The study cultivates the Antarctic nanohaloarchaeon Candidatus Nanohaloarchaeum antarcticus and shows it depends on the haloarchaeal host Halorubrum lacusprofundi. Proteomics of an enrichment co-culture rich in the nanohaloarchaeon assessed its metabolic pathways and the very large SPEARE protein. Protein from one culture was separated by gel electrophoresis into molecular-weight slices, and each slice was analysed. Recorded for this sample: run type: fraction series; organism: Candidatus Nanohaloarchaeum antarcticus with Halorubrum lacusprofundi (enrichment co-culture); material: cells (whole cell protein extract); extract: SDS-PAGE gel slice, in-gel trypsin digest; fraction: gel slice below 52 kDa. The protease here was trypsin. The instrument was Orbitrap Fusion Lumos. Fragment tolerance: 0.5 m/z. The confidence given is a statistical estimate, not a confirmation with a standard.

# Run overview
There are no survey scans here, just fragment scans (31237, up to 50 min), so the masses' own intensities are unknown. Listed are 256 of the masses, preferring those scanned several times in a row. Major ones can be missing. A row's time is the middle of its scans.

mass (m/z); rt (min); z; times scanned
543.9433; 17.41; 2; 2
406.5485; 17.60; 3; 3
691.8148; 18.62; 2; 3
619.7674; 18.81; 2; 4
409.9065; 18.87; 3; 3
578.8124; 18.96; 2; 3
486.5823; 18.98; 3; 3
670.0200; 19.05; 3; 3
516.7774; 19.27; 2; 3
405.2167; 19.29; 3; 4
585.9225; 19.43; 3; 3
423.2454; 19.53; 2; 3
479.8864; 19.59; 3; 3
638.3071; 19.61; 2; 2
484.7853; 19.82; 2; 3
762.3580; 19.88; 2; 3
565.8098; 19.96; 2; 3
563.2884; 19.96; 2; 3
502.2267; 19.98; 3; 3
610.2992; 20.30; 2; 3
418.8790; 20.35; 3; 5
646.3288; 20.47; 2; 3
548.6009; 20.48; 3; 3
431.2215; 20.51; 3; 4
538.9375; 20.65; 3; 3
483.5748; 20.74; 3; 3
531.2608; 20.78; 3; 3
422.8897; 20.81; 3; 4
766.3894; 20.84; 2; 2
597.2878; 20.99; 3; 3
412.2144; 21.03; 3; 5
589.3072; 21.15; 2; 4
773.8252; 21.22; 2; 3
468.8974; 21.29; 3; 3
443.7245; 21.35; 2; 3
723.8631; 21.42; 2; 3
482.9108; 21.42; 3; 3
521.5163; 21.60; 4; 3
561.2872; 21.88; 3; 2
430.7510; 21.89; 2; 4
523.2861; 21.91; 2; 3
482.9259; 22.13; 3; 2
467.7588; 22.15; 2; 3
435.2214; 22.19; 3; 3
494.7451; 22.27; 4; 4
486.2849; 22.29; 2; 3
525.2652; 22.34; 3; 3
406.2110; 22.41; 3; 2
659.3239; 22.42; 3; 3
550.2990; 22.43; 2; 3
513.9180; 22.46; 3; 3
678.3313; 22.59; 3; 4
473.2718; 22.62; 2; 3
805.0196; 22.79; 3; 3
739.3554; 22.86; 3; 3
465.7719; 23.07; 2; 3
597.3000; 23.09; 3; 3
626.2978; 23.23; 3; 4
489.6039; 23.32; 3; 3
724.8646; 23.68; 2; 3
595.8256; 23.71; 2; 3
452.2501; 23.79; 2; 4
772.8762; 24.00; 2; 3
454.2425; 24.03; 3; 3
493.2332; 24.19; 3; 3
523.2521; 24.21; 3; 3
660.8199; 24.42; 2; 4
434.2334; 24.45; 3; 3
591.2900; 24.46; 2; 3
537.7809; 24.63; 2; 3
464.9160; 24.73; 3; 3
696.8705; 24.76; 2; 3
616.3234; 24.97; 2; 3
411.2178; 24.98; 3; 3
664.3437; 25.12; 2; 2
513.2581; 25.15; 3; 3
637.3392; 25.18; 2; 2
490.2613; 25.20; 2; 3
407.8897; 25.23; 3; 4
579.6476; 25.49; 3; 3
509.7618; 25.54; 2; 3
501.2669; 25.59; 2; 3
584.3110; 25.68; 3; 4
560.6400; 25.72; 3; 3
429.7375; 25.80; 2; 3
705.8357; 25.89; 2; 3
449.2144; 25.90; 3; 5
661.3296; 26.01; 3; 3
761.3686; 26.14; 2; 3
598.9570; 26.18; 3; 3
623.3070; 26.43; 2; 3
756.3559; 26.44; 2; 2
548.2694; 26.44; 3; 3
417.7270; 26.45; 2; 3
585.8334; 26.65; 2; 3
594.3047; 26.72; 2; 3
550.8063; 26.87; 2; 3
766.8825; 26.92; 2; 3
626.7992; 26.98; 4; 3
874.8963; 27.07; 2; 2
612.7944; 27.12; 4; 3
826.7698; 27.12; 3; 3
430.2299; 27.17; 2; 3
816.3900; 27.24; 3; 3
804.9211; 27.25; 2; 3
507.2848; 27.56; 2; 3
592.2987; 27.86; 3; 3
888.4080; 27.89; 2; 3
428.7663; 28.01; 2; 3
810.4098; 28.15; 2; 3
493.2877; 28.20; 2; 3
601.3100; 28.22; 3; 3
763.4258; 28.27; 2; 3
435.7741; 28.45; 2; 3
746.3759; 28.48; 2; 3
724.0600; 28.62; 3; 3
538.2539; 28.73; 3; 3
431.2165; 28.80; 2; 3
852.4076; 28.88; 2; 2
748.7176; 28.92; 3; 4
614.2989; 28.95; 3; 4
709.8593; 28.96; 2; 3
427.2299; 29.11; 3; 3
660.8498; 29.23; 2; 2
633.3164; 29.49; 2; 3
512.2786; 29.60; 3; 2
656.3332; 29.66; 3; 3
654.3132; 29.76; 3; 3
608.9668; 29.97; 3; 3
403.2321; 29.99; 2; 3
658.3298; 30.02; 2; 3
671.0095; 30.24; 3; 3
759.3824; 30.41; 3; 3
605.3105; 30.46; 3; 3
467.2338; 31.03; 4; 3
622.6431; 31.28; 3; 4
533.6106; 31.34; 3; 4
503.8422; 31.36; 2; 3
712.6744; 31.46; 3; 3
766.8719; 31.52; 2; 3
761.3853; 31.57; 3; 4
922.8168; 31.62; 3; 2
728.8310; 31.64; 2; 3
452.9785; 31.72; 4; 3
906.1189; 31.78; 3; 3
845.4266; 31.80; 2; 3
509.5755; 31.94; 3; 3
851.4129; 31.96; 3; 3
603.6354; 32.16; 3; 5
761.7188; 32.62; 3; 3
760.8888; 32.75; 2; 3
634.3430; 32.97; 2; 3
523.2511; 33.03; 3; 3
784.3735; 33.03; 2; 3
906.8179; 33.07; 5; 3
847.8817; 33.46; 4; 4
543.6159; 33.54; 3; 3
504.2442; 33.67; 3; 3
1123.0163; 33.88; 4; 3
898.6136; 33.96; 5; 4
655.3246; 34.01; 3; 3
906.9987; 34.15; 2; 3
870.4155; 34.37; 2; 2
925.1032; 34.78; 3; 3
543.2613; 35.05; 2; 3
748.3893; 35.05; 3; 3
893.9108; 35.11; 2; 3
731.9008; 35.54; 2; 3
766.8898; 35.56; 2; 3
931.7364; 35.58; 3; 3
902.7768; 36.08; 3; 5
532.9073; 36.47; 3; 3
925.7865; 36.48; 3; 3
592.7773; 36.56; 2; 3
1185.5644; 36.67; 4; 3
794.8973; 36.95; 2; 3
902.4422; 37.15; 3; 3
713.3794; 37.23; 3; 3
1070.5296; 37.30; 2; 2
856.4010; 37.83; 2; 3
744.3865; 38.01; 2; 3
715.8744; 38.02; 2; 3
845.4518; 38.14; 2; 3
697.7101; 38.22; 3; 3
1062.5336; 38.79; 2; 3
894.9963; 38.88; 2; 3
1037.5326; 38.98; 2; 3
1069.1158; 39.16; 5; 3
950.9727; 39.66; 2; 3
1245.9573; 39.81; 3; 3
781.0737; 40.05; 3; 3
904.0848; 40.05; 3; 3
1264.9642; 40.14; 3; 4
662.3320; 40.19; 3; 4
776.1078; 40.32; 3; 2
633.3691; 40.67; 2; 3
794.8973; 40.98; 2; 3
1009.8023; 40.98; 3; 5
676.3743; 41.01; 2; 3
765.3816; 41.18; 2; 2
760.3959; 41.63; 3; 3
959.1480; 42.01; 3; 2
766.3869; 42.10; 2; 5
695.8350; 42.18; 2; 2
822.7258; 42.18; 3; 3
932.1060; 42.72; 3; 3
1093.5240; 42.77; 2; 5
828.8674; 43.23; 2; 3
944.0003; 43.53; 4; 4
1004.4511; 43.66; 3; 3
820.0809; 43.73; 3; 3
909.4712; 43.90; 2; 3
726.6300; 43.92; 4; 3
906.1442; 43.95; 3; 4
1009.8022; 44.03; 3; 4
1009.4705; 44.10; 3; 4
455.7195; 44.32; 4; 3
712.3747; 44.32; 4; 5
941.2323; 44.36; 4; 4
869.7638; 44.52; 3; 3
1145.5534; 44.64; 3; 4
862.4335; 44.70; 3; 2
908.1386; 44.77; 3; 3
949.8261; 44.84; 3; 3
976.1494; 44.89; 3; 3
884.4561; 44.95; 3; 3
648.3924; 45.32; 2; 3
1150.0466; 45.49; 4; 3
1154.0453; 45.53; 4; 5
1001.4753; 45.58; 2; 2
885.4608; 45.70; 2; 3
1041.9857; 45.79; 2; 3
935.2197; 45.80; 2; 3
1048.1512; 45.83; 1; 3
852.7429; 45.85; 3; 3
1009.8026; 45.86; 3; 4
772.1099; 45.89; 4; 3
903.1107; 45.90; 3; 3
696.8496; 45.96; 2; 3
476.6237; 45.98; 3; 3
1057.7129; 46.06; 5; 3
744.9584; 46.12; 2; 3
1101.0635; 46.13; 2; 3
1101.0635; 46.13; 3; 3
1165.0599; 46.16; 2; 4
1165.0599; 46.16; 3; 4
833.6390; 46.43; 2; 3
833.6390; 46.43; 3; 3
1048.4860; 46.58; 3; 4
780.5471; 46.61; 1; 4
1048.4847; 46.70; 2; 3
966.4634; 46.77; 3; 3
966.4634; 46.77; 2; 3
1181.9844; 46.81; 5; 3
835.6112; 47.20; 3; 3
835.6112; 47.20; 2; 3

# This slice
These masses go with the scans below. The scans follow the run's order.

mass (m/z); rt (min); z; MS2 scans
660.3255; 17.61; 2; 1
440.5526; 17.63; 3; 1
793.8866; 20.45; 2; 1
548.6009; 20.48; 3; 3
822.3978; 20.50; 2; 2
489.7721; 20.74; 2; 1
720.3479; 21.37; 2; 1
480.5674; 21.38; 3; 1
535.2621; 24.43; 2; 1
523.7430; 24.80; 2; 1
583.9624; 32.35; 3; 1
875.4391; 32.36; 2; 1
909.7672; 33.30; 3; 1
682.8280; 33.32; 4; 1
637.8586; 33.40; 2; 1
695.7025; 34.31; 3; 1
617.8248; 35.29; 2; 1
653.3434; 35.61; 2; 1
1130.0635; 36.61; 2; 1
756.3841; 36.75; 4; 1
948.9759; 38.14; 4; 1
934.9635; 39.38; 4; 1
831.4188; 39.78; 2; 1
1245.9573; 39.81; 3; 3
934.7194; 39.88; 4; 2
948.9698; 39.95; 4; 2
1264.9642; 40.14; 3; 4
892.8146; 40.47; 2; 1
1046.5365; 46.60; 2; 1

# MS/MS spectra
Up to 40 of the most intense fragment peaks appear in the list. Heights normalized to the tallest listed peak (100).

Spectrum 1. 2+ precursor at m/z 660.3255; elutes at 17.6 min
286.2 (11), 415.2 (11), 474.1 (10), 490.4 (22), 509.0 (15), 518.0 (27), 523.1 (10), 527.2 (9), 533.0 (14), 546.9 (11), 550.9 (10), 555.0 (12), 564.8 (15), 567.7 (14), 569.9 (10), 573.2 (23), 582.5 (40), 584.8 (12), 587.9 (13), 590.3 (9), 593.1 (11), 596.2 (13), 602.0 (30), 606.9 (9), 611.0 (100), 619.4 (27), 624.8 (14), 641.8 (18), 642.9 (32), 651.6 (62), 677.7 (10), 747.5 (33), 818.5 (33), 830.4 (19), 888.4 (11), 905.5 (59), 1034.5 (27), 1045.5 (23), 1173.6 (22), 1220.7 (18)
Fragment matches:
- y4, 490.4
- y5, 619.4
- y6, 747.5
- y7, 818.5
- y8, 905.5
- y9, 1034.5
- y9 2+, 518.0
- y10 2+, 582.5
- y11, 1220.7
- y11 2+, 611.0
- b3, 286.2
- b4, 415.2
- b6, 573.2
- b8, 830.4
- b10, 1045.5
- b11, 1173.6
- y8-NH3, 888.4
- y11-H2O 2+, 602.0
- parent-H2O 2+, 651.6
Possible peptides: {"VGEESAKESQQK": 0.99}

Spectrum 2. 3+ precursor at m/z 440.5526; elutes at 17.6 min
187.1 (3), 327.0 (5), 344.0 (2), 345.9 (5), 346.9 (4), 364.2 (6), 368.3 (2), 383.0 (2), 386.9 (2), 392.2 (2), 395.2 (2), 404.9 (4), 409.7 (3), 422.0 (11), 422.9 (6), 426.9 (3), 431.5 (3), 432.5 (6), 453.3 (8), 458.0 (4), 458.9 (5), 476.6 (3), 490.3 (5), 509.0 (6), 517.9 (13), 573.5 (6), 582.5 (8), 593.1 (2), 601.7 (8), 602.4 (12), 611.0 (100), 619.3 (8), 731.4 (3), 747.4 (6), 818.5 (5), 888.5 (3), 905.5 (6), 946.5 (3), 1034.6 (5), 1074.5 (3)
The same neutral mass as scan 1, at another charge and at about the same time. Shared peaks include scan 1's y5, y6, y7, y8, y9, y9 2+, y10 2+ and y11 2+.
Fragment matches:
- y4, 490.3
- y5, 619.3
- y6, 747.4
- y7, 818.5
- y7 2+, 409.7
- y8, 905.5
- y8 2+, 453.3
- y9, 1034.6
- y9 2+, 517.9
- y10 2+, 582.5
- y11 2+, 611.0
- y8-NH3, 888.5
Possible peptides: {"VGEESAKESQQK": 0.99}

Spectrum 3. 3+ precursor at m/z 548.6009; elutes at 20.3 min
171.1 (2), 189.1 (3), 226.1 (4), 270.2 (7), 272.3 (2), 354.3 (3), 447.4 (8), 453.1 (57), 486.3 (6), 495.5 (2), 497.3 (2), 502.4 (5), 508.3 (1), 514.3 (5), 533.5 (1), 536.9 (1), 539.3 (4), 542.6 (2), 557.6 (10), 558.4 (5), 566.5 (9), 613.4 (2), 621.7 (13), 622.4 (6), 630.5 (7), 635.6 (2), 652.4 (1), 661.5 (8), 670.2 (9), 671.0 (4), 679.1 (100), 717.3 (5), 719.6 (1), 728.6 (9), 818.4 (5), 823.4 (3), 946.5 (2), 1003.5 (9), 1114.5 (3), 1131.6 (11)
Fragment matches:
- y3, 497.3
- y5, 717.3
- y6, 818.4
- y7, 946.5
- y8, 1003.5
- y8 2+, 502.4
- y9, 1131.6
- y9 2+, 566.5
- y10 2+, 630.5
- y11 2+, 679.1
- y11 3+, 453.1
- y12 2+, 728.6
- y12 3+, 486.3
- b2, 189.1
- y9-NH3, 1114.5
- b2-H2O, 171.1
- b3-H2O, 270.2
- y9-H2O 2+ or y9-NH3 2+, 557.6
- y10-H2O 2+ or y10-NH3 2+, 621.7
- y11-H2O 2+ or y11-NH3 2+, 670.2
Possible peptides: {"STVPQQGQTGYH[+57.0215]QR": 0.85}

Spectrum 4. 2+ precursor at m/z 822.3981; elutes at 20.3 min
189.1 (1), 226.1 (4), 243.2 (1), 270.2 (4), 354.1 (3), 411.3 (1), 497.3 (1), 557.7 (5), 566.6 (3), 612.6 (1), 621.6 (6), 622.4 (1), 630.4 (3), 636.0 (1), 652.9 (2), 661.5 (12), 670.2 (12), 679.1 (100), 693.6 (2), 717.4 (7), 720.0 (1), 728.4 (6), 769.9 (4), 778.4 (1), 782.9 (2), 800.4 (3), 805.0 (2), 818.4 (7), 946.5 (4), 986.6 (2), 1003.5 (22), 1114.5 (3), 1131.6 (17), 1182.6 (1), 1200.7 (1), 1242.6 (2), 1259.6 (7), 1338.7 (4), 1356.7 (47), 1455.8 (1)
Same neutral mass as scan 3, in a different charge state and at about the same time. Shared peaks include that scan's y6, y7, y8, y9, y9 2+, y10 2+, y11 2+ and y12 2+.
Fragment matches:
- y3, 497.3
- y5, 717.4
- y6, 818.4
- y7, 946.5
- y8, 1003.5
- y9, 1131.6
- y9 2+, 566.6
- y10, 1259.6
- y10 2+, 630.4
- y11, 1356.7
- y11 2+, 679.1
- y12 2+, 728.4
- y6-H2O, 800.4
- y8-NH3, 986.6
- y9-NH3, 1114.5
- y10-NH3, 1242.6
- y10-H2O 2+, 621.6
- y11-H2O, 1338.7
- y13-H2O 2+, 769.9
- b3-H2O, 270.2
Possible peptides: {"STVPQQGQTGYH[+57.0215]QR": 0.70}

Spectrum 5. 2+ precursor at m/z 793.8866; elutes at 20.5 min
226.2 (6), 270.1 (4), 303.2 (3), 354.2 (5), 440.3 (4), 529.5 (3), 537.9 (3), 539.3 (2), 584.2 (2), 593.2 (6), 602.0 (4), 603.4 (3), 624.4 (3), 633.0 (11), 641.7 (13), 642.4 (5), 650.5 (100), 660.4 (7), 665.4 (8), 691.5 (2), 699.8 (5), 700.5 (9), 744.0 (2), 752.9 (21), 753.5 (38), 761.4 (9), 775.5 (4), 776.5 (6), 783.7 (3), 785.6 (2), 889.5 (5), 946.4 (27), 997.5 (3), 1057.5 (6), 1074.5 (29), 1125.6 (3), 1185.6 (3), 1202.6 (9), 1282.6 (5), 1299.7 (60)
Compared with scan 3, this peptide measures about 57.02 Da lighter. Moved by the same mass: scan 3's y3 to 440.3, y5 to 660.4, y6 to 761.4, y7 to 889.5, y8 to 946.4.
Fragment matches:
- y2, 303.2
- y3, 440.3
- y4, 603.4
- y5, 660.4
- y6, 761.4
- y7, 889.5
- y8, 946.4
- y9, 1074.5
- y9 2+, 537.9
- y10, 1202.6
- y10 2+, 602.0
- y11, 1299.7
- y11 2+, 650.5
- y5-H2O, 642.4
- y9-NH3, 1057.5
- y10-NH3, 1185.6
- y11-NH3, 1282.6
- b3-H2O, 270.1
- b6-NH3, 624.4
Possible peptides: {"STVPQQGQTGYHQR": 0.99}

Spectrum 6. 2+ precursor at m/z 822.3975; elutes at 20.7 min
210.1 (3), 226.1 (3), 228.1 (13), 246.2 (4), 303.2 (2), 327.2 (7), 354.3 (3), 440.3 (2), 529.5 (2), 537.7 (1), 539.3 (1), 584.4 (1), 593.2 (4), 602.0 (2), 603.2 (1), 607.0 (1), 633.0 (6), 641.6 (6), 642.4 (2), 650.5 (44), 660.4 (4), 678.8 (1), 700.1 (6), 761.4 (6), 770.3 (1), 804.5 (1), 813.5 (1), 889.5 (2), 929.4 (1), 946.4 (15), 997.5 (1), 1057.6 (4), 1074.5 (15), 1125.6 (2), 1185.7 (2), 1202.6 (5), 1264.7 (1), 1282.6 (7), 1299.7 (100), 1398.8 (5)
Compared with scan 5, this peptide measures about 57.02 Da heavier. Shared peaks include scan 5's y6, y7, y8, y9, y10, y10 2+, y11 and y11 2+.
Fragment matches:
- y2, 303.2
- y3, 440.3
- y5, 660.4
- y6, 761.4
- y7, 889.5
- y8, 946.4
- y9, 1074.5
- y10, 1202.6
- y10 2+, 602.0
- y11, 1299.7
- y11 2+, 650.5
- y12, 1398.8
- y12 2+, 700.1
- b2, 246.2
- y9-NH3, 1057.6
- y10-NH3, 1185.7
- y11-NH3, 1282.6
- b2-H2O, 228.1
- b3-H2O, 327.2
Possible peptides: {"[+57.0215]-STVPQQGQTGYHQR": 0.70}

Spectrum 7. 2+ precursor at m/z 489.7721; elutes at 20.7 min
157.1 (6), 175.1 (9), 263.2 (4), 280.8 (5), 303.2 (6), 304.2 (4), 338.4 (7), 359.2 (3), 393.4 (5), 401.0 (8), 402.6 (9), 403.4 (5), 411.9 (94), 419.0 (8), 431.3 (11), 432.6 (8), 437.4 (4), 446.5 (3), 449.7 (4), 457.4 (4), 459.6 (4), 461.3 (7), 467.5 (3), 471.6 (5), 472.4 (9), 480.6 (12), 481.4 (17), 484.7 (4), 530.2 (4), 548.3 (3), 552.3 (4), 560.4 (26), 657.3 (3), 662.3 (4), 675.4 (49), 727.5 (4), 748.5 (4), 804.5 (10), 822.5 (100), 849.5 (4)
Fragment matches:
- y1, 175.1
- y2, 303.2
- y3, 431.3
- y4, 560.4
- y4 2+, 280.8
- y5, 675.4
- y5 2+, 338.4
- y6, 822.5
- y6 2+, 411.9
- y7 2+, 461.3
- b3, 304.2
- b5, 548.3
- b7, 804.5
- y5-H2O, 657.3
- b5-H2O, 530.2
- parent-H2O 2+, 480.6
Possible peptides: {"GVFDEKKR": 0.99}

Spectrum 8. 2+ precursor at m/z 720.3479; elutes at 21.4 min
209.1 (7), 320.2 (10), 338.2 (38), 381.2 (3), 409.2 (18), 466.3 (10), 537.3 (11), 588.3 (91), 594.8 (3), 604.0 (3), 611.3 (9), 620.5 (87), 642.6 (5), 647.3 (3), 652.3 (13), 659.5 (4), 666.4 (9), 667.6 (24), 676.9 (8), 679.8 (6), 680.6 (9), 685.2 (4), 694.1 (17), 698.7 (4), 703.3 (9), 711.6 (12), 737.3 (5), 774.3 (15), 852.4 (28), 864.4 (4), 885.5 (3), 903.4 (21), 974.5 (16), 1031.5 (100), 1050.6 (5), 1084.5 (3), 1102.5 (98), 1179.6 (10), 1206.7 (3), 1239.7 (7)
Fragment matches:
- y6, 588.3
- y7, 703.3
- y8, 774.3
- y9, 903.4
- y10, 974.5
- y11, 1031.5
- y12, 1102.5
- y13, 1239.7
- y13 2+, 620.5
- y14 2+, 676.9
- b3, 338.2
- b4, 409.2
- b5, 466.3
- b6, 537.3
- b7, 666.4
- b8, 737.3
- b9, 852.4
- y7-H2O, 685.2
- y9-H2O, 885.5
- y12-H2O, 1084.5
- y13-H2O 2+, 611.3
- b3-H2O, 320.2
- a4, 381.2
- parent-H2O 2+, 711.6
Possible peptides: {"SLHAGAEADPATGSR": 0.99}

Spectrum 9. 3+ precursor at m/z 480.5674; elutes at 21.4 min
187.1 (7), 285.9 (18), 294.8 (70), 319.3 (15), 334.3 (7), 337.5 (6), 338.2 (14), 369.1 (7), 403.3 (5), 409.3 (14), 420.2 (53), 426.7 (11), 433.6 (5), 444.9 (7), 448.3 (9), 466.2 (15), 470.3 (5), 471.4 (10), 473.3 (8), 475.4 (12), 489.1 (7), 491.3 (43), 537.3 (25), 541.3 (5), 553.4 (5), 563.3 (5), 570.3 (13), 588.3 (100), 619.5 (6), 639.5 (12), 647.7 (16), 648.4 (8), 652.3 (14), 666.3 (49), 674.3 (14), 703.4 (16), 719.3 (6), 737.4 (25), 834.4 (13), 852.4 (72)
The same neutral mass as scan 8, at another charge and at about the same time. The peaks in common include that scan's b4, b5, b6, b7, b8, b9, y6 and y7.
Fragment matches:
- y3, 319.3
- y4, 420.2
- y5, 491.3
- y6, 588.3
- y6 2+, 294.8
- y7, 703.4
- b3, 338.2
- b4, 409.3
- b5, 466.2
- b6, 537.3
- b7, 666.3
- b8, 737.4
- b8 2+, 369.1
- b9, 852.4
- b9 2+, 426.7
- b10 2+, 475.4
- y4-NH3, 403.3
- y5-H2O, 473.3
- y6-H2O, 570.3
- b5-H2O, 448.3
- b7-H2O, 648.4
- b8-H2O, 719.3
- b9-H2O, 834.4
Possible peptides: {"SLHAGAEADPATGSR": 0.99}

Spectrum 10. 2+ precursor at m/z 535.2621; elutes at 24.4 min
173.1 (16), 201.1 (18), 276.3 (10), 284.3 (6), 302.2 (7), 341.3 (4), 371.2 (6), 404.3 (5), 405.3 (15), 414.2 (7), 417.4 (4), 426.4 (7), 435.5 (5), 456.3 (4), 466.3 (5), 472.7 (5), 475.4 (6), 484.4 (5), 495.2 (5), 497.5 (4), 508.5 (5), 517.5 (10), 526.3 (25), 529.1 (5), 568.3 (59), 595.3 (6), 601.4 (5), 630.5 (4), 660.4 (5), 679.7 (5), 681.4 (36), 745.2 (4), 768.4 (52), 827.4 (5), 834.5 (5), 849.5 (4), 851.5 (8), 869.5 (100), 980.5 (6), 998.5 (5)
Fragment matches:
- y2, 276.3
- y3, 405.3
- y4, 568.3
- y5, 681.4
- y5 2+, 341.3
- y6, 768.4
- y7, 869.5
- y8, 998.5
- b2, 201.1
- b3, 302.2
- y7-H2O, 851.5
- y8-H2O, 980.5
- b3-H2O, 284.3
- b4-H2O, 371.2
- b5-H2O, 484.4
- a2, 173.1
- parent-H2O 2+, 526.3
Possible peptides: {"AETSLYETR": 0.99}

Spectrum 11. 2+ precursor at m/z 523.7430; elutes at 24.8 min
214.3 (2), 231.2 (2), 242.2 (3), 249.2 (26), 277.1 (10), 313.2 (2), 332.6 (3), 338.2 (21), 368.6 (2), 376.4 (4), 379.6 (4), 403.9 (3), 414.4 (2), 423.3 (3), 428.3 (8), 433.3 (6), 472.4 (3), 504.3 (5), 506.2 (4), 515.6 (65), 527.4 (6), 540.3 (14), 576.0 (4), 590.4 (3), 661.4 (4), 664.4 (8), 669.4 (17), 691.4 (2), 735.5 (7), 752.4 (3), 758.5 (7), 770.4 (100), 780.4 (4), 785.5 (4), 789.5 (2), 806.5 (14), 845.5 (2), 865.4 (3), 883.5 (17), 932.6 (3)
Fragment matches:
- y2, 338.2
- y4, 540.3
- y5, 669.4
- y6, 770.4
- y7, 883.5
- b2, 277.1
- y6-H2O, 752.4
- y7-H2O, 865.4
- b6-H2O, 691.4
- a2, 249.2
Possible peptides: {"YLTESDYR": 0.95}

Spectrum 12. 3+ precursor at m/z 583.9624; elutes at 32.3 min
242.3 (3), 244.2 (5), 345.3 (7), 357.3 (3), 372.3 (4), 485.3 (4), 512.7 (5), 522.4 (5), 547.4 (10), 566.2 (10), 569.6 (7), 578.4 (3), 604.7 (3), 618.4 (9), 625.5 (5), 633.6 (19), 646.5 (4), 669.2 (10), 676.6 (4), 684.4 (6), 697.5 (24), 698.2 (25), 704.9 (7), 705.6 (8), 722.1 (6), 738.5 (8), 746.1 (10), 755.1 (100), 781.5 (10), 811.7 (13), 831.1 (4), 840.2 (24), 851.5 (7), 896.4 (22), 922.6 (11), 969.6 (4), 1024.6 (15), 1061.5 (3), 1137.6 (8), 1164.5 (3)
Fragment matches:
- y3, 345.3
- y5, 547.4
- y6, 618.4
- y7, 781.5
- y8, 896.4
- y9, 1024.6
- y9 2+, 512.7
- y10, 1137.6
- y10 2+, 569.6
- y12 2+, 633.6
- y13 2+, 669.2
- y14 2+, 697.5
- y15 2+, 755.1
- y16 2+, 811.7
- y17 2+, 840.2
- b3, 242.3
- b4, 357.3
- b11, 969.6
- y15-H2O 2+, 746.1
- y17-H2O 2+, 831.1
Possible peptides: {"AGIDGAGALKDYASDLGR": 0.99}

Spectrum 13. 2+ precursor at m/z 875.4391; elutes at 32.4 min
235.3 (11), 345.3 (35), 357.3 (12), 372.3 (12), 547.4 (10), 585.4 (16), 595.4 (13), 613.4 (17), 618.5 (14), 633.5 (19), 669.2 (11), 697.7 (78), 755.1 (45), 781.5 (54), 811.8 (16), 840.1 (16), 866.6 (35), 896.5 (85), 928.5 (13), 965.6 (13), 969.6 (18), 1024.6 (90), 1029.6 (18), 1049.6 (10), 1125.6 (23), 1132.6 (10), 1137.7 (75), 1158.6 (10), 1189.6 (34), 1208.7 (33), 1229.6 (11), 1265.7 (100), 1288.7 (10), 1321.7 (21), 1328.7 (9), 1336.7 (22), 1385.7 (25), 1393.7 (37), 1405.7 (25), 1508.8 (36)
The same neutral mass as scan 12, at another charge and at about the same time. Shared peaks include scan 12's y9, y10, y12 2+, y13 2+, y14 2+, y15 2+, y16 2+ and y17 2+.
Fragment matches:
- y3, 345.3
- y5, 547.4
- y6, 618.5
- y7, 781.5
- y8, 896.5
- y9, 1024.6
- y10, 1137.7
- y11, 1208.7
- y12, 1265.7
- y12 2+, 633.5
- y13, 1336.7
- y13 2+, 669.2
- y14, 1393.7
- y14 2+, 697.7
- y15, 1508.8
- y15 2+, 755.1
- y16 2+, 811.8
- y17 2+, 840.1
- b4, 357.3
- b8, 613.4
- b11, 969.6
- b12, 1132.6
- b15, 1405.7
- b8-H2O, 595.4
- a8, 585.4
- parent-H2O 2+, 866.6
Possible peptides: {"AGIDGAGALKDYASDLGR": 0.99}

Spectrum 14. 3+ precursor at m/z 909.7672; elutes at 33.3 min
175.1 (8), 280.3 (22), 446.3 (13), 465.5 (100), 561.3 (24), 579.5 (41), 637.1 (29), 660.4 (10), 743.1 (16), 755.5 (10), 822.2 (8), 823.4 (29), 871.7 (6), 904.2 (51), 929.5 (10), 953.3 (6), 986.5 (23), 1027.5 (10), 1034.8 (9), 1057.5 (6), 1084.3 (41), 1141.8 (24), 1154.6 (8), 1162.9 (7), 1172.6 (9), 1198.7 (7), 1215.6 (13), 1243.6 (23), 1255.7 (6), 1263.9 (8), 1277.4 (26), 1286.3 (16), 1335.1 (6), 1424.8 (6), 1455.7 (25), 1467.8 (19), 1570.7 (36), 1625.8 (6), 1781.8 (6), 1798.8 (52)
Fragment matches:
- y1, 175.1
- y4 2+, 280.3
- y8, 929.5
- y8 2+, 465.5
- y10 2+, 579.5
- y11 2+, 637.1
- y13 2+, 743.1
- y15 2+, 822.2
- y16 2+, 871.7
- y17 2+, 953.3
- y18 2+, 1034.8
- y19 2+, 1084.3
- y20 2+, 1141.8
- y23 2+, 1286.3
- b4, 446.3
- b5, 561.3
- b6, 660.4
- b7, 823.4
- b8, 986.5
- b10, 1172.6
- b11, 1243.6
- b13, 1455.7
- b14, 1570.7
- b16, 1798.8
- b21 2+, 1162.9
- y6-H2O, 755.5
- y11-NH3, 1255.7
- y13-NH3, 1467.8
- y15-NH3, 1625.8
- b16-NH3, 1781.8
- a9, 1057.5
- a11, 1215.6
- b19 2+ or y9-NH3, 1027.5
- b23 2+ or y23-H2O 2+, 1277.4
- parent-H2O 3+, 904.2
Possible peptides: {"RSSDDVYYVSAPDDLDGVVDRVER": 0.99}

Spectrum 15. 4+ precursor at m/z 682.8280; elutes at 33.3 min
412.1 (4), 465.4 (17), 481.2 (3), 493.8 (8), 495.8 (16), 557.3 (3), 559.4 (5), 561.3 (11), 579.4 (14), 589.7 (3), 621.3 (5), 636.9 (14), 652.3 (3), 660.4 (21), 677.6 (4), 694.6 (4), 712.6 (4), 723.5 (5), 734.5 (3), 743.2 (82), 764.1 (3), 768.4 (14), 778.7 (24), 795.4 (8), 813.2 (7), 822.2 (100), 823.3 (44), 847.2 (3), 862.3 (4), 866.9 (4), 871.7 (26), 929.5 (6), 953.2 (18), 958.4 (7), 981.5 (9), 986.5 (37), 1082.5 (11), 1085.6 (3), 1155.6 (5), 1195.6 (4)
Fragment matches:
- y4, 559.4
- y8, 929.5
- y8 2+, 465.4
- y10 2+, 579.4
- y11 2+, 636.9
- y12 2+, 694.6
- y13 2+, 743.2
- y13 3+, 495.8
- y14 2+, 778.7
- y15 2+, 822.2
- y16 2+, 871.7
- y17 2+, 953.2
- b5, 561.3
- b6, 660.4
- b7 2+, 412.1
- b8, 986.5
- b8 2+, 493.8
- b9, 1085.6
- a7, 795.4
- a8, 958.4
Possible peptides: {"RSSDDVYYVSAPDDLDGVVDRVER at M+1": 0.99}

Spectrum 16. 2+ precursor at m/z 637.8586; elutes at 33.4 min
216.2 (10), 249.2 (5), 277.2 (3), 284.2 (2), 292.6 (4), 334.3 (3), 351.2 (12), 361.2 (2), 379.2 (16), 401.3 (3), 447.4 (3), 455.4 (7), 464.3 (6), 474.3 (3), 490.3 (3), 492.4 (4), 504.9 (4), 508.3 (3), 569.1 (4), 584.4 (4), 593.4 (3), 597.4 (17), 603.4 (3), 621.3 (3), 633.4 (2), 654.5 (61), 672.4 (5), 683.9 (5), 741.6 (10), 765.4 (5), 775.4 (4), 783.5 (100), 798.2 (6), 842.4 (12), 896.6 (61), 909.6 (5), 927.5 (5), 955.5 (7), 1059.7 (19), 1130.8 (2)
Fragment matches:
- y3, 401.3
- y5, 597.4
- y6, 654.5
- y7, 783.5
- y8, 896.6
- y9, 1059.7
- y10, 1130.8
- b3, 216.2
- b4, 379.2
- b5, 492.4
- b6, 621.3
- b8, 775.4
- y7-H2O, 765.4
- b4-H2O, 361.2
- b5-H2O, 474.3
- b6-H2O, 603.4
- a4, 351.2
- a5, 464.3
- a6, 593.4
Possible peptides: {"SGAYIEGPVLIR": 0.99}

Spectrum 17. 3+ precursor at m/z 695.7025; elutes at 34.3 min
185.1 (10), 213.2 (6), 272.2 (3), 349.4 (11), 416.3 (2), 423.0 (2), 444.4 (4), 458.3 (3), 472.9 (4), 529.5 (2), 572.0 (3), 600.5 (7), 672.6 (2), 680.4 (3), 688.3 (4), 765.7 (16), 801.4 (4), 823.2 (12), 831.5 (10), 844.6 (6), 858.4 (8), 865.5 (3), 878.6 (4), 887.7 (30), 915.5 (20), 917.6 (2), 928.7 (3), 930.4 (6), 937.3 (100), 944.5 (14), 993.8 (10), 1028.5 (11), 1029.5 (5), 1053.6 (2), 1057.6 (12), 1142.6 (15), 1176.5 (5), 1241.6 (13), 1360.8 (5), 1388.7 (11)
Fragment matches:
- y4, 444.4
- y5 2+, 272.2
- y6, 600.5
- y7 2+, 349.4
- y8, 844.6
- y8 2+, 423.0
- y12 2+, 672.6
- y14 2+, 765.7
- y15 2+, 823.2
- y16 2+, 887.7
- y17 2+, 937.3
- y18 2+, 993.8
- b2, 213.2
- b10, 1142.6
- b10 2+, 572.0
- b11, 1241.6
- b12, 1388.7
- y7-NH3, 680.4
- a2, 185.1
Possible peptides: {"VIVEDGERDEVFPGVIVGR": 0.99}

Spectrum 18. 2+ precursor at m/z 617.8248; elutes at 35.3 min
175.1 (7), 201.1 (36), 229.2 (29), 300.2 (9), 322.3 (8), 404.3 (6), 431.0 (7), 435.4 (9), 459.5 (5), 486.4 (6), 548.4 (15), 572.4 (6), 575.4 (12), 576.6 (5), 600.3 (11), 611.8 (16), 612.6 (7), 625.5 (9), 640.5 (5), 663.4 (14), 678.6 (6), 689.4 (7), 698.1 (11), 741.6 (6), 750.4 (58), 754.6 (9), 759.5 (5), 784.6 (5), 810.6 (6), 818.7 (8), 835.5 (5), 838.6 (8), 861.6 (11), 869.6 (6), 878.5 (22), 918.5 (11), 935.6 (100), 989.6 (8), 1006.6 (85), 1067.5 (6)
Fragment matches:
- y1, 175.1
- y2, 322.3
- y3, 435.4
- y4, 548.4
- y5, 663.4
- y6, 750.4
- y7, 878.5
- y8, 935.6
- y9, 1006.6
- b2, 229.2
- b3, 300.2
- b6, 572.4
- y8-NH3, 918.5
- y9-NH3, 989.6
- a2, 201.1
Possible peptides: {"DLAGQSDLLFR": 0.99}

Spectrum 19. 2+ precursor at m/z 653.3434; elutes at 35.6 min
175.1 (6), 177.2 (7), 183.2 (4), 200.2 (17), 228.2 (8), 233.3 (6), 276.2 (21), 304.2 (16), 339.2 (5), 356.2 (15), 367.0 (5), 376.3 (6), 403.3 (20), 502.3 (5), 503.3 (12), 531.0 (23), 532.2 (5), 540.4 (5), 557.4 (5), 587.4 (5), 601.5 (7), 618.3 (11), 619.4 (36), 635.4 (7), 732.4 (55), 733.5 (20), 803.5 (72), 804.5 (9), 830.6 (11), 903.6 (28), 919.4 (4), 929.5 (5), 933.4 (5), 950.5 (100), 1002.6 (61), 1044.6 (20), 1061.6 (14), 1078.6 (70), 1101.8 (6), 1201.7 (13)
Fragment matches:
- y1, 175.1
- y3, 403.3
- y5, 619.4
- y6, 732.4
- y6 2+, 367.0
- y7, 803.5
- y8, 950.5
- y9, 1078.6
- b2, 228.2
- b3, 356.2
- b4, 503.3
- b8, 903.6
- y8-NH3, 933.4
- y9-NH3, 1061.6
- y9-H2O 2+, 531.0
- y10-H2O 2+, 587.4
- b3-NH3, 339.2
- b5-NH3, 557.4
- a2, 200.2
- y6 isotope, 733.5
- y7 isotope, 804.5
Possible peptides: {"NLQFALSEIDR": 0.99}

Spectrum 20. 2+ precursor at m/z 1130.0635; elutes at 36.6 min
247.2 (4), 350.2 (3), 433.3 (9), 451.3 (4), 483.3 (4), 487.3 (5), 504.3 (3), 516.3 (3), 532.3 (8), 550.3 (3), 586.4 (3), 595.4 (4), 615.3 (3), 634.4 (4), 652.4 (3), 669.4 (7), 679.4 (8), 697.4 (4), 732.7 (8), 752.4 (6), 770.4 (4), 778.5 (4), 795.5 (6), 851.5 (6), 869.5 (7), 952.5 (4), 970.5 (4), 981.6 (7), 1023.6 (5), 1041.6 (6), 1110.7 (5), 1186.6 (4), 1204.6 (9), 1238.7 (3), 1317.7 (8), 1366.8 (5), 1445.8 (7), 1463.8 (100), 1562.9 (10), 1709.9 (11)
Fragment matches:
- y5, 595.4
- y7, 795.5
- y9, 981.6
- y10, 1110.7
- y11, 1238.7
- y13, 1366.8
- y14, 1463.8
- y15, 1562.9
- y16, 1709.9
- b3, 350.2
- b4, 451.3
- b5, 550.3
- b6, 697.4
- y14-H2O, 1445.8
- b4-H2O, 433.3
- b5-H2O, 532.3
- b6-H2O, 679.4
- b13-H2O, 1317.7
- a6, 669.4
Possible peptides: {"GEYTVFVPGAQEGETVTAYIK": 0.99}

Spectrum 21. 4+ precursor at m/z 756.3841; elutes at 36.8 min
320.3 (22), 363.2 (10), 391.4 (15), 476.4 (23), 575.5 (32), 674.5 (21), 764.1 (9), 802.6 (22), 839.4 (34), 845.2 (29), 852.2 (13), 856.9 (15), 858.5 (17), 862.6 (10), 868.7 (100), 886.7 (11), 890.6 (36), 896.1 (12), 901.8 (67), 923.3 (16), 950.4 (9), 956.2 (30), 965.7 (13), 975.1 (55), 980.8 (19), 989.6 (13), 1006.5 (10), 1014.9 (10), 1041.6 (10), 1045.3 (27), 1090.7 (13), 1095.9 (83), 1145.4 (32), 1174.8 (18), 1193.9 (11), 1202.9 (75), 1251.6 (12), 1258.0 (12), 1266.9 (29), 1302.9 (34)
Fragment matches:
- y3, 363.2
- y4, 476.4
- y5, 575.5
- y6, 674.5
- y8, 890.6
- y9, 989.6
- y10, 1090.7
- y15 2+, 858.5
- y16 2+, 923.3
- y17 2+, 980.8
- y18 2+, 1045.3
- y19 2+, 1095.9
- y20 2+, 1145.4
- y20 3+, 764.1
- y21 2+, 1202.9
- y22 3+, 845.2
- y23 2+, 1302.9
- y25 3+, 956.2
- b3, 320.3
- y21-H2O 2+, 1193.9
- b16-H2O 2+ or y24 3+, 901.8
- b26 3+ or y25-H2O 3+, 950.4
Possible peptides: {"VGYVAQ[+0.9840]DVTEDEKRMPITVSEVVLMGR": 0.70}

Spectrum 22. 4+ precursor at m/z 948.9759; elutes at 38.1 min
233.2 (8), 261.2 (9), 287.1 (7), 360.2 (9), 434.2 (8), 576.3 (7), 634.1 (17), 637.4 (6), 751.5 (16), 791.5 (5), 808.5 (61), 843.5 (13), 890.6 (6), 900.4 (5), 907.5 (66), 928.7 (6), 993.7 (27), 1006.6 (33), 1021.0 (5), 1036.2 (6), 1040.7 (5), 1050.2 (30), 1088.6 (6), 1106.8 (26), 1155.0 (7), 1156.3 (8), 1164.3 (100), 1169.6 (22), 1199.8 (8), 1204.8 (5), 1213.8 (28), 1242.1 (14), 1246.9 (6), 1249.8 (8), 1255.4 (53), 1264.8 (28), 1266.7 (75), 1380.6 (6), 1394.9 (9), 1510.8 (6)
Fragment matches:
- y5, 637.4
- y6, 751.5
- y7, 808.5
- y8, 907.5
- y9, 1006.6
- y11, 1266.7
- y11 2+, 634.1
- b2, 287.1
- b3, 434.2
- b5, 576.3
- b10, 1088.6
- b16 2+, 900.4
- b18 2+, 993.7
- b19 2+, 1050.2
- b20 2+, 1106.8
- b21 2+, 1164.3
- b22 2+, 1213.8
- b23 3+, 843.5
- y8-NH3, 890.6
- y11-NH3, 1249.8
- b21-H2O 2+, 1155.0
- b22-H2O 2+, 1204.8
- b23-H2O 2+, 1255.4
Possible peptides: {"D[+57.0215]NFAALKEAAEETTNHGELLDVTPYVVGNSVYLR": 0.60}

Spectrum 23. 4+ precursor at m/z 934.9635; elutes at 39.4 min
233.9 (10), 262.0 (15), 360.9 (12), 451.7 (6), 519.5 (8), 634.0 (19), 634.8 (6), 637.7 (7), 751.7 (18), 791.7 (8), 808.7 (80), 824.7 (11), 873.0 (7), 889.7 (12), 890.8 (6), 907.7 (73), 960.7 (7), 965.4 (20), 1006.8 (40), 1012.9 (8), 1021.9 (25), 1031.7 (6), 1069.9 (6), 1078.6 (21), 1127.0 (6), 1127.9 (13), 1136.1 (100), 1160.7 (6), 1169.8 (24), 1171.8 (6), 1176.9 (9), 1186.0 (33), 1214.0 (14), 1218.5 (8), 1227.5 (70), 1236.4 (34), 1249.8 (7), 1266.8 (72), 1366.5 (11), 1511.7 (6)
Fragment matches:
- y3, 451.7
- y5, 637.7
- y6, 751.7
- y7, 808.7
- y8, 907.7
- y9, 1006.8
- y10, 1169.8
- y11, 1266.8
- y11 2+, 634.0
- b5, 519.5
- b9, 960.7
- b10, 1031.7
- b11, 1160.7
- b18 2+, 965.4
- b19 2+, 1021.9
- b20 2+, 1078.6
- b21 2+, 1136.1
- b22 2+, 1186.0
- b23 2+, 1236.4
- b23 3+, 824.7
- b25 2+, 1366.5
- y11-NH3, 1249.8
- b20-H2O 2+, 1069.9
- b22-H2O 2+, 1176.9
- b23-H2O 2+, 1227.5
- b8 or y8-H2O, 889.7
Possible peptides: {"DNFAALKEAAEETTN[+0.9840]HGELLDVTPYVVGNSVYLR": 0.85}

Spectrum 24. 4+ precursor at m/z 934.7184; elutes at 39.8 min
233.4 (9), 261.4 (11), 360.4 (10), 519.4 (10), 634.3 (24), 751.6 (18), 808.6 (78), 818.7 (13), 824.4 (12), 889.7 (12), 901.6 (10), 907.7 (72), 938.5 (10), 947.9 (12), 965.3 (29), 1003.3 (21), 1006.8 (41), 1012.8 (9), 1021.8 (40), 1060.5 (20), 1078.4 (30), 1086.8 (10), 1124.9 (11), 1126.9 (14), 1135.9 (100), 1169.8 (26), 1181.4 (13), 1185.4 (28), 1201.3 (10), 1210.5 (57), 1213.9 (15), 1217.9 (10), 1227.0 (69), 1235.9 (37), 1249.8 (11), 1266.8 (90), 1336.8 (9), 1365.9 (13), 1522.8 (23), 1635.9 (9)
Compared with scan 23, this peptide measures about 0.98 Da lighter. Recurring here: scan 23's b23 3+, y6, y7, y8, y9, y10, y11 and y11 2+.
Fragment matches:
- y6, 751.6
- y7, 808.6
- y8, 907.7
- y9, 1006.8
- y10, 1169.8
- y11, 1266.8
- y11 2+, 634.3
- b5, 519.4
- b18 2+, 965.3
- b19 2+, 1021.8
- b20 2+, 1078.4
- b21 2+, 1135.9
- b22 2+, 1185.4
- b23 2+, 1235.9
- b23 3+, 824.4
- b25 2+, 1365.9
- y11-NH3, 1249.8
- b19-H2O 2+, 1012.8
- b21-H2O 2+, 1126.9
- b23-H2O 2+, 1227.0
- b8 or y8-H2O, 889.7
Possible peptides: {"DNFAALKEAAEETTNHGELLDVTPYVVGNSVYLR": 0.90}

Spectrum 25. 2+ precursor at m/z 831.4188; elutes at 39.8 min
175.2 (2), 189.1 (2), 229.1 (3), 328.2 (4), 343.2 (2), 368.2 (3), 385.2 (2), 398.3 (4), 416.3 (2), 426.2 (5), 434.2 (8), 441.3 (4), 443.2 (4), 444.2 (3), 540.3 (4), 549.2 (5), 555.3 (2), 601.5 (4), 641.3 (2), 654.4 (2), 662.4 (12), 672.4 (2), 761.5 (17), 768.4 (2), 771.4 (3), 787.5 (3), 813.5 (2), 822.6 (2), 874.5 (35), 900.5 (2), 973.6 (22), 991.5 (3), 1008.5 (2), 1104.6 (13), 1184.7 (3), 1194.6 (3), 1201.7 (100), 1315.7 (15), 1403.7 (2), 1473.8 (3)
Fragment matches:
- y1, 175.2
- y3, 434.2
- y4, 549.2
- y5, 662.4
- y6, 761.5
- y7, 874.5
- y8, 973.6
- y9, 1104.6
- y10, 1201.7
- y10 2+, 601.5
- y11, 1315.7
- y13, 1473.8
- b2, 189.1
- y3-H2O, 416.3
- y10-NH3, 1184.7
- b3-NH3, 229.1
- b5-H2O, 443.2
- b6-H2O, 540.3
- b7-NH3, 672.4
- b8-NH3, 771.4
Possible peptides: {"GMGTNPMVLVIDMQR": 0.90}

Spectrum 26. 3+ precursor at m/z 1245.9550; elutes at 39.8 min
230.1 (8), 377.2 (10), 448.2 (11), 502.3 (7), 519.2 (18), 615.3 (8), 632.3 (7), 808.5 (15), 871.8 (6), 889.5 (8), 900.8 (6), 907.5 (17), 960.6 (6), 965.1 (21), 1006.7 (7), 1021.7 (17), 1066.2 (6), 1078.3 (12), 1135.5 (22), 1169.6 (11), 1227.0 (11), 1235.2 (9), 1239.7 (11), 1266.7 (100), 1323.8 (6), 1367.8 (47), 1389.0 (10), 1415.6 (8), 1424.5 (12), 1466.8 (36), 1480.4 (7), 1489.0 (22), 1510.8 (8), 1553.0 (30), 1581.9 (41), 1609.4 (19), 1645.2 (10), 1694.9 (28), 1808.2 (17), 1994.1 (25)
The same neutral mass as scan 24, at another charge and at about the same time. Recurring here: that scan's b19 2+, b20 2+, b21 2+, y7, y8, y9, y10 and y11.
Fragment matches:
- y7, 808.5
- y8, 907.5
- y9, 1006.7
- y10, 1169.6
- y11, 1266.7
- y12, 1367.8
- y13, 1466.8
- y14, 1581.9
- y15, 1694.9
- y16, 1808.2
- y18, 1994.1
- y19 2+, 1066.2
- y25 2+, 1389.0
- y26 2+, 1424.5
- y27 2+, 1489.0
- y28 2+, 1553.0
- y29 2+, 1609.4
- y30 2+, 1645.2
- b2, 230.1
- b3, 377.2
- b4, 448.2
- b5, 519.2
- b6, 632.3
- b8, 889.5
- b9, 960.6
- b16 2+, 871.8
- b17 2+, 900.8
- b18 2+, 965.1
- b19 2+, 1021.7
- b20 2+, 1078.3
- b21 2+, 1135.5
- b5-NH3, 502.3
- b6-NH3, 615.3
- b23-H2O 2+ or b23-NH3 2+, 1227.0
Possible peptides: {"DNFAALKEAAEETTNHGELLDVTPYVVGNSVYLR": 0.99}

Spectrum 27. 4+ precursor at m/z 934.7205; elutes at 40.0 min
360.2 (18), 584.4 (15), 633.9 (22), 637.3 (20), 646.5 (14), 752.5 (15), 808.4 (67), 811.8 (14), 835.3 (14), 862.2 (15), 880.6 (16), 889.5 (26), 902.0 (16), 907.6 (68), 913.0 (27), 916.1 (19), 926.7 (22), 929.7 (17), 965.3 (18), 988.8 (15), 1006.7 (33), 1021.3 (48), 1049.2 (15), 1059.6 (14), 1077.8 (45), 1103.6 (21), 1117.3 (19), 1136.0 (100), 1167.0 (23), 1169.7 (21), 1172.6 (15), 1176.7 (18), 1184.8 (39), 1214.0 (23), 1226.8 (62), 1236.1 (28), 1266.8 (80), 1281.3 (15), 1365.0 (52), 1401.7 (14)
Same precursor as scan 24 and at about the same time. Shared peaks include scan 24's b18 2+, b21 2+, y7, y8, y9, y10, y11 and y11 2+.
Fragment matches:
- y7, 808.4
- y8, 907.6
- y9, 1006.7
- y10, 1169.7
- y11, 1266.8
- y11 2+, 633.9
- b8, 889.5
- b18 2+, 965.3
- b19 2+, 1021.3
- b20 2+, 1077.8
- b21 2+, 1136.0
- b22 2+, 1184.8
- y18-H2O 2+, 988.8
- b3-NH3, 360.2
- b23-H2O 2+, 1226.8
Possible peptides: {"DNFAALKEAAEETTNHGELLDVTPYVVGNSVYLR": 0.90}

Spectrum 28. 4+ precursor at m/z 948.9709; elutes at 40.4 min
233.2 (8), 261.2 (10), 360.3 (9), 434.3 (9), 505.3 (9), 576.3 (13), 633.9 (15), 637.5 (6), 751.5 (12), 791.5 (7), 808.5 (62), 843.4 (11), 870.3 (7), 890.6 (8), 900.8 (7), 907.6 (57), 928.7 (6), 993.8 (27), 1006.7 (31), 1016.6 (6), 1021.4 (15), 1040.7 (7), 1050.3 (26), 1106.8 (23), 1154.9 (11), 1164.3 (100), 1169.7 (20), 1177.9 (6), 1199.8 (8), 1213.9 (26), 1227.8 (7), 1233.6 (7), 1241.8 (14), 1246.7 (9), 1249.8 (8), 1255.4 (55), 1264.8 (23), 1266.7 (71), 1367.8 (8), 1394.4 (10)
Relative to scan 27, the neutral mass is about 57.00 Da heavier. Recurring here: that scan's y7, y8, y9, y11 and y11 2+. Shifted by that mass, divided by the ion's charge: scan 27's b18 2+ to 993.8, b21 2+ to 1164.3.
Fragment matches:
- y5, 637.5
- y6, 751.5
- y7, 808.5
- y8, 907.6
- y9, 1006.7
- y11, 1266.7
- y11 2+, 633.9
- y12, 1367.8
- b3, 434.3
- b4, 505.3
- b5, 576.3
- b16 2+, 900.8
- b18 2+, 993.8
- b19 2+, 1050.3
- b20 2+, 1106.8
- b21 2+, 1164.3
- b22 2+, 1213.9
- b23 3+, 843.4
- b25 2+, 1394.4
- y8-NH3, 890.6
- y11-NH3, 1249.8
- b23-H2O 2+, 1255.4
Possible peptides: {"D[+57.0215]NFAALKEAAEETTNHGELLDVTPYVVGNSVYLR": 0.50, "[+57.0215]-DNFAALKEAAEETTNHGELLDVTPYVVGNSVYLR": 0.10}
The site of the modification is ambiguous.

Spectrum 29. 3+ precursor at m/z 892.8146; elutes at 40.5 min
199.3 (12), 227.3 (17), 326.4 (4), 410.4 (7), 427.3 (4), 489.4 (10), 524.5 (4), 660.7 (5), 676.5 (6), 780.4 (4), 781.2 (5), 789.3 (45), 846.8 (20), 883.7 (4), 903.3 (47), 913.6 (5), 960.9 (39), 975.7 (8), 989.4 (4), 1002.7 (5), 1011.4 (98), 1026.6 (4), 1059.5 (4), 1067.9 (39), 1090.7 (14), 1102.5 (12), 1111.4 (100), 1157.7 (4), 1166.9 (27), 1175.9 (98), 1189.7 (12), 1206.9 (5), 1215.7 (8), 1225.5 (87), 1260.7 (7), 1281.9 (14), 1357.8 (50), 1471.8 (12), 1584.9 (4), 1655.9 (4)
Fragment matches:
- y4, 489.4
- y11, 1206.9
- y12 2+, 660.7
- y14 2+, 789.3
- y15 2+, 846.8
- y16 2+, 903.3
- y17 2+, 960.9
- y18 2+, 1011.4
- y19 2+, 1067.9
- y20 2+, 1111.4
- y21 2+, 1175.9
- y22 2+, 1225.5
- y23 2+, 1281.9
- b2, 227.3
- b3, 326.4
- y9-NH3, 913.6
- y10-NH3, 1026.6
- y11-NH3, 1189.7
- y21-H2O 2+, 1166.9
- b5-H2O, 524.5
- a2, 199.3
- a4, 427.3
- y20-H2O 2+ or y20-NH3 2+, 1102.5
Possible peptides: {"ILVESLTDIDQELYLGAVVDRGTR at M+1": 0.90, "ILVESLTDIDQ[+0.9840]ELYLGAVVDRGTR": 0.10}
The extra dalton could be deamidation or an isotope peak.

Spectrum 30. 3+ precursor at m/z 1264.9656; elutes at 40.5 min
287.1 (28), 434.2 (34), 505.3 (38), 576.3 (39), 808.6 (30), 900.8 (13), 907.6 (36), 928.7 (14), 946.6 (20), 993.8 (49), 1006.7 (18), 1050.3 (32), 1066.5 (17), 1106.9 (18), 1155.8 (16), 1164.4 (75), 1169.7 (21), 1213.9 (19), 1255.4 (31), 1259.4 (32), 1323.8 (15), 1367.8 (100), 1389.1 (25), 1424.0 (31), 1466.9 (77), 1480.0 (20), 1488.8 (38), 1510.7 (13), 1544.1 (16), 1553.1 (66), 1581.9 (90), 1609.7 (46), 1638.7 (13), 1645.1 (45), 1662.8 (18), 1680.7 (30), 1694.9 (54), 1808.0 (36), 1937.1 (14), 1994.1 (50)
Relative to scan 27, this peptide measures about 57.02 Da heavier. Recurring here: scan 27's y7, y8, y9 and y10. Moved by the same mass, divided by the ion's charge: scan 27's b8 to 946.6, b18 2+ to 993.8, b21 2+ to 1164.4.
Fragment matches:
- y7, 808.6
- y8, 907.6
- y9, 1006.7
- y10, 1169.7
- y12, 1367.8
- y13, 1466.9
- y14, 1581.9
- y15, 1694.9
- y16, 1808.0
- y17, 1937.1
- y18, 1994.1
- y19 2+, 1066.5
- y25 2+, 1389.1
- y26 2+, 1424.0
- y27 2+, 1488.8
- y28 2+, 1553.1
- y29 2+, 1609.7
- y30 2+, 1645.1
- y31 2+, 1680.7
- b2, 287.1
- b3, 434.2
- b4, 505.3
- b5, 576.3
- b8, 946.6
- b15, 1662.8
- b16 2+, 900.8
- b18 2+, 993.8
- b19 2+, 1050.3
- b20 2+, 1106.9
- b21 2+, 1164.4
- b22 2+, 1213.9
- y27-H2O 2+, 1480.0
- y28-H2O 2+, 1544.1
- parent-H2O 3+, 1259.4
Possible peptides: {"D[+57.0215]NFAALKEAAEETTNHGELLDVTPYVVGNSVYLR": 0.65, "[+57.0215]-DNFAALKEAAEETTNHGELLDVTPYVVGNSVYLR": 0.05}
The site of the modification is ambiguous.

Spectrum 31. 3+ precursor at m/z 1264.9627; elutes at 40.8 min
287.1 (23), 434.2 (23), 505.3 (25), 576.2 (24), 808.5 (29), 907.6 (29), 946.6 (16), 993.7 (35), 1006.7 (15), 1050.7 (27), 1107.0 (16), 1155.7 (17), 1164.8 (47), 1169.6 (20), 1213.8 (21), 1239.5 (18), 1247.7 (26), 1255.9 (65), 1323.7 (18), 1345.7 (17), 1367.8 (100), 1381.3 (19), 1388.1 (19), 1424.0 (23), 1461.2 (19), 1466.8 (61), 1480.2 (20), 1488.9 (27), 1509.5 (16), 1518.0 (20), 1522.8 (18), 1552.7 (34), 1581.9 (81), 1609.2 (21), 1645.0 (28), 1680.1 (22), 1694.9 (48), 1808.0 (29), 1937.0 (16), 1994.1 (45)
Relative to scan 27, the neutral mass is about 57.01 Da heavier. Shared peaks include scan 27's y7, y8, y9 and y10. Moved by the same mass, divided by the ion's charge: that scan's b8 to 946.6, b18 2+ to 993.7, b22 2+ to 1213.8.
Fragment matches:
- y7, 808.5
- y8, 907.6
- y9, 1006.7
- y10, 1169.6
- y12, 1367.8
- y13, 1466.8
- y14, 1581.9
- y15, 1694.9
- y16, 1808.0
- y17, 1937.0
- y18, 1994.1
- y26 2+, 1424.0
- y27 2+, 1488.9
- y28 2+, 1552.7
- y29 2+, 1609.2
- y30 2+, 1645.0
- b2, 287.1
- b3, 434.2
- b4, 505.3
- b5, 576.2
- b8, 946.6
- b18 2+, 993.7
- b20 2+, 1107.0
- b22 2+, 1213.8
Possible peptides: {"D[+57.0215]NFAALKEAAEETTNHGELLDVTPYVVGNSVYLR": 0.70}

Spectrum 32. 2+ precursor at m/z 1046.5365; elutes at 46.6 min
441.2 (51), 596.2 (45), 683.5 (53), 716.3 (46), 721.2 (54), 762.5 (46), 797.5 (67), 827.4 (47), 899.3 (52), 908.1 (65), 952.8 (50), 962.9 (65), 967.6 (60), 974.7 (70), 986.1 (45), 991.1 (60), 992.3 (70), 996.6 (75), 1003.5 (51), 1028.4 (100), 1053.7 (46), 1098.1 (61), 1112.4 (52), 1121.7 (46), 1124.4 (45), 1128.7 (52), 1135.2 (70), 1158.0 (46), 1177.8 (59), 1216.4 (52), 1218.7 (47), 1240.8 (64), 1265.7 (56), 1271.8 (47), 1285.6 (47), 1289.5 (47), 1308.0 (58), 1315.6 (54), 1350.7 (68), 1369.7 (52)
Fragment matches: -
Possible peptides: unknown

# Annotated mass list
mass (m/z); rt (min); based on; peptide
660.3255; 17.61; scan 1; VGEESAKESQQK
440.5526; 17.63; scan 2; VGEESAKESQQK
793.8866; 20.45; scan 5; STVPQQGQTGYHQR
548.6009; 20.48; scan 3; STVPQQGQTGYH[+57.0215]QR
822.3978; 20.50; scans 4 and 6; STVPQQGQTGYH[+57.0215]QR (uncertain)
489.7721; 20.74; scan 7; GVFDEKKR
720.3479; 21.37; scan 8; SLHAGAEADPATGSR
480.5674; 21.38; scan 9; SLHAGAEADPATGSR
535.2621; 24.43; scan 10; AETSLYETR
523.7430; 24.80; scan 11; YLTESDYR
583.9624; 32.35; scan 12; AGIDGAGALKDYASDLGR
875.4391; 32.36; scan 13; AGIDGAGALKDYASDLGR
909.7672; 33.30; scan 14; RSSDDVYYVSAPDDLDGVVDRVER
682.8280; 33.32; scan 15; RSSDDVYYVSAPDDLDGVVDRVER at M+1
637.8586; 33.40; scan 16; SGAYIEGPVLIR
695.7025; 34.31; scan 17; VIVEDGERDEVFPGVIVGR
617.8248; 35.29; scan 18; DLAGQSDLLFR
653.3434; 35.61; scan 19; NLQFALSEIDR
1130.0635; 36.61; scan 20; GEYTVFVPGAQEGETVTAYIK
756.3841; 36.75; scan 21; VGYVAQ[+0.9840]DVTEDEKRMPITVSEVVLMGR (uncertain)
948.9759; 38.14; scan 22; D[+57.0215]NFAALKEAAEETTNHGELLDVTPYVVGNSVYLR (uncertain)
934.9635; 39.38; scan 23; DNFAALKEAAEETTN[+0.9840]HGELLDVTPYVVGNSVYLR
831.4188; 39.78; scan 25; GMGTNPMVLVIDMQR
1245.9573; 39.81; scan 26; DNFAALKEAAEETTNHGELLDVTPYVVGNSVYLR
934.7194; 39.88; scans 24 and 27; DNFAALKEAAEETTNHGELLDVTPYVVGNSVYLR
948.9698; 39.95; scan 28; D[+57.0215]NFAALKEAAEETTNHGELLDVTPYVVGNSVYLR (uncertain)
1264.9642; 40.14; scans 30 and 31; D[+57.0215]NFAALKEAAEETTNHGELLDVTPYVVGNSVYLR (uncertain)
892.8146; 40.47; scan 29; ILVESLTDIDQELYLGAVVDRGTR at M+1
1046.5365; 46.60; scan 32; not assigned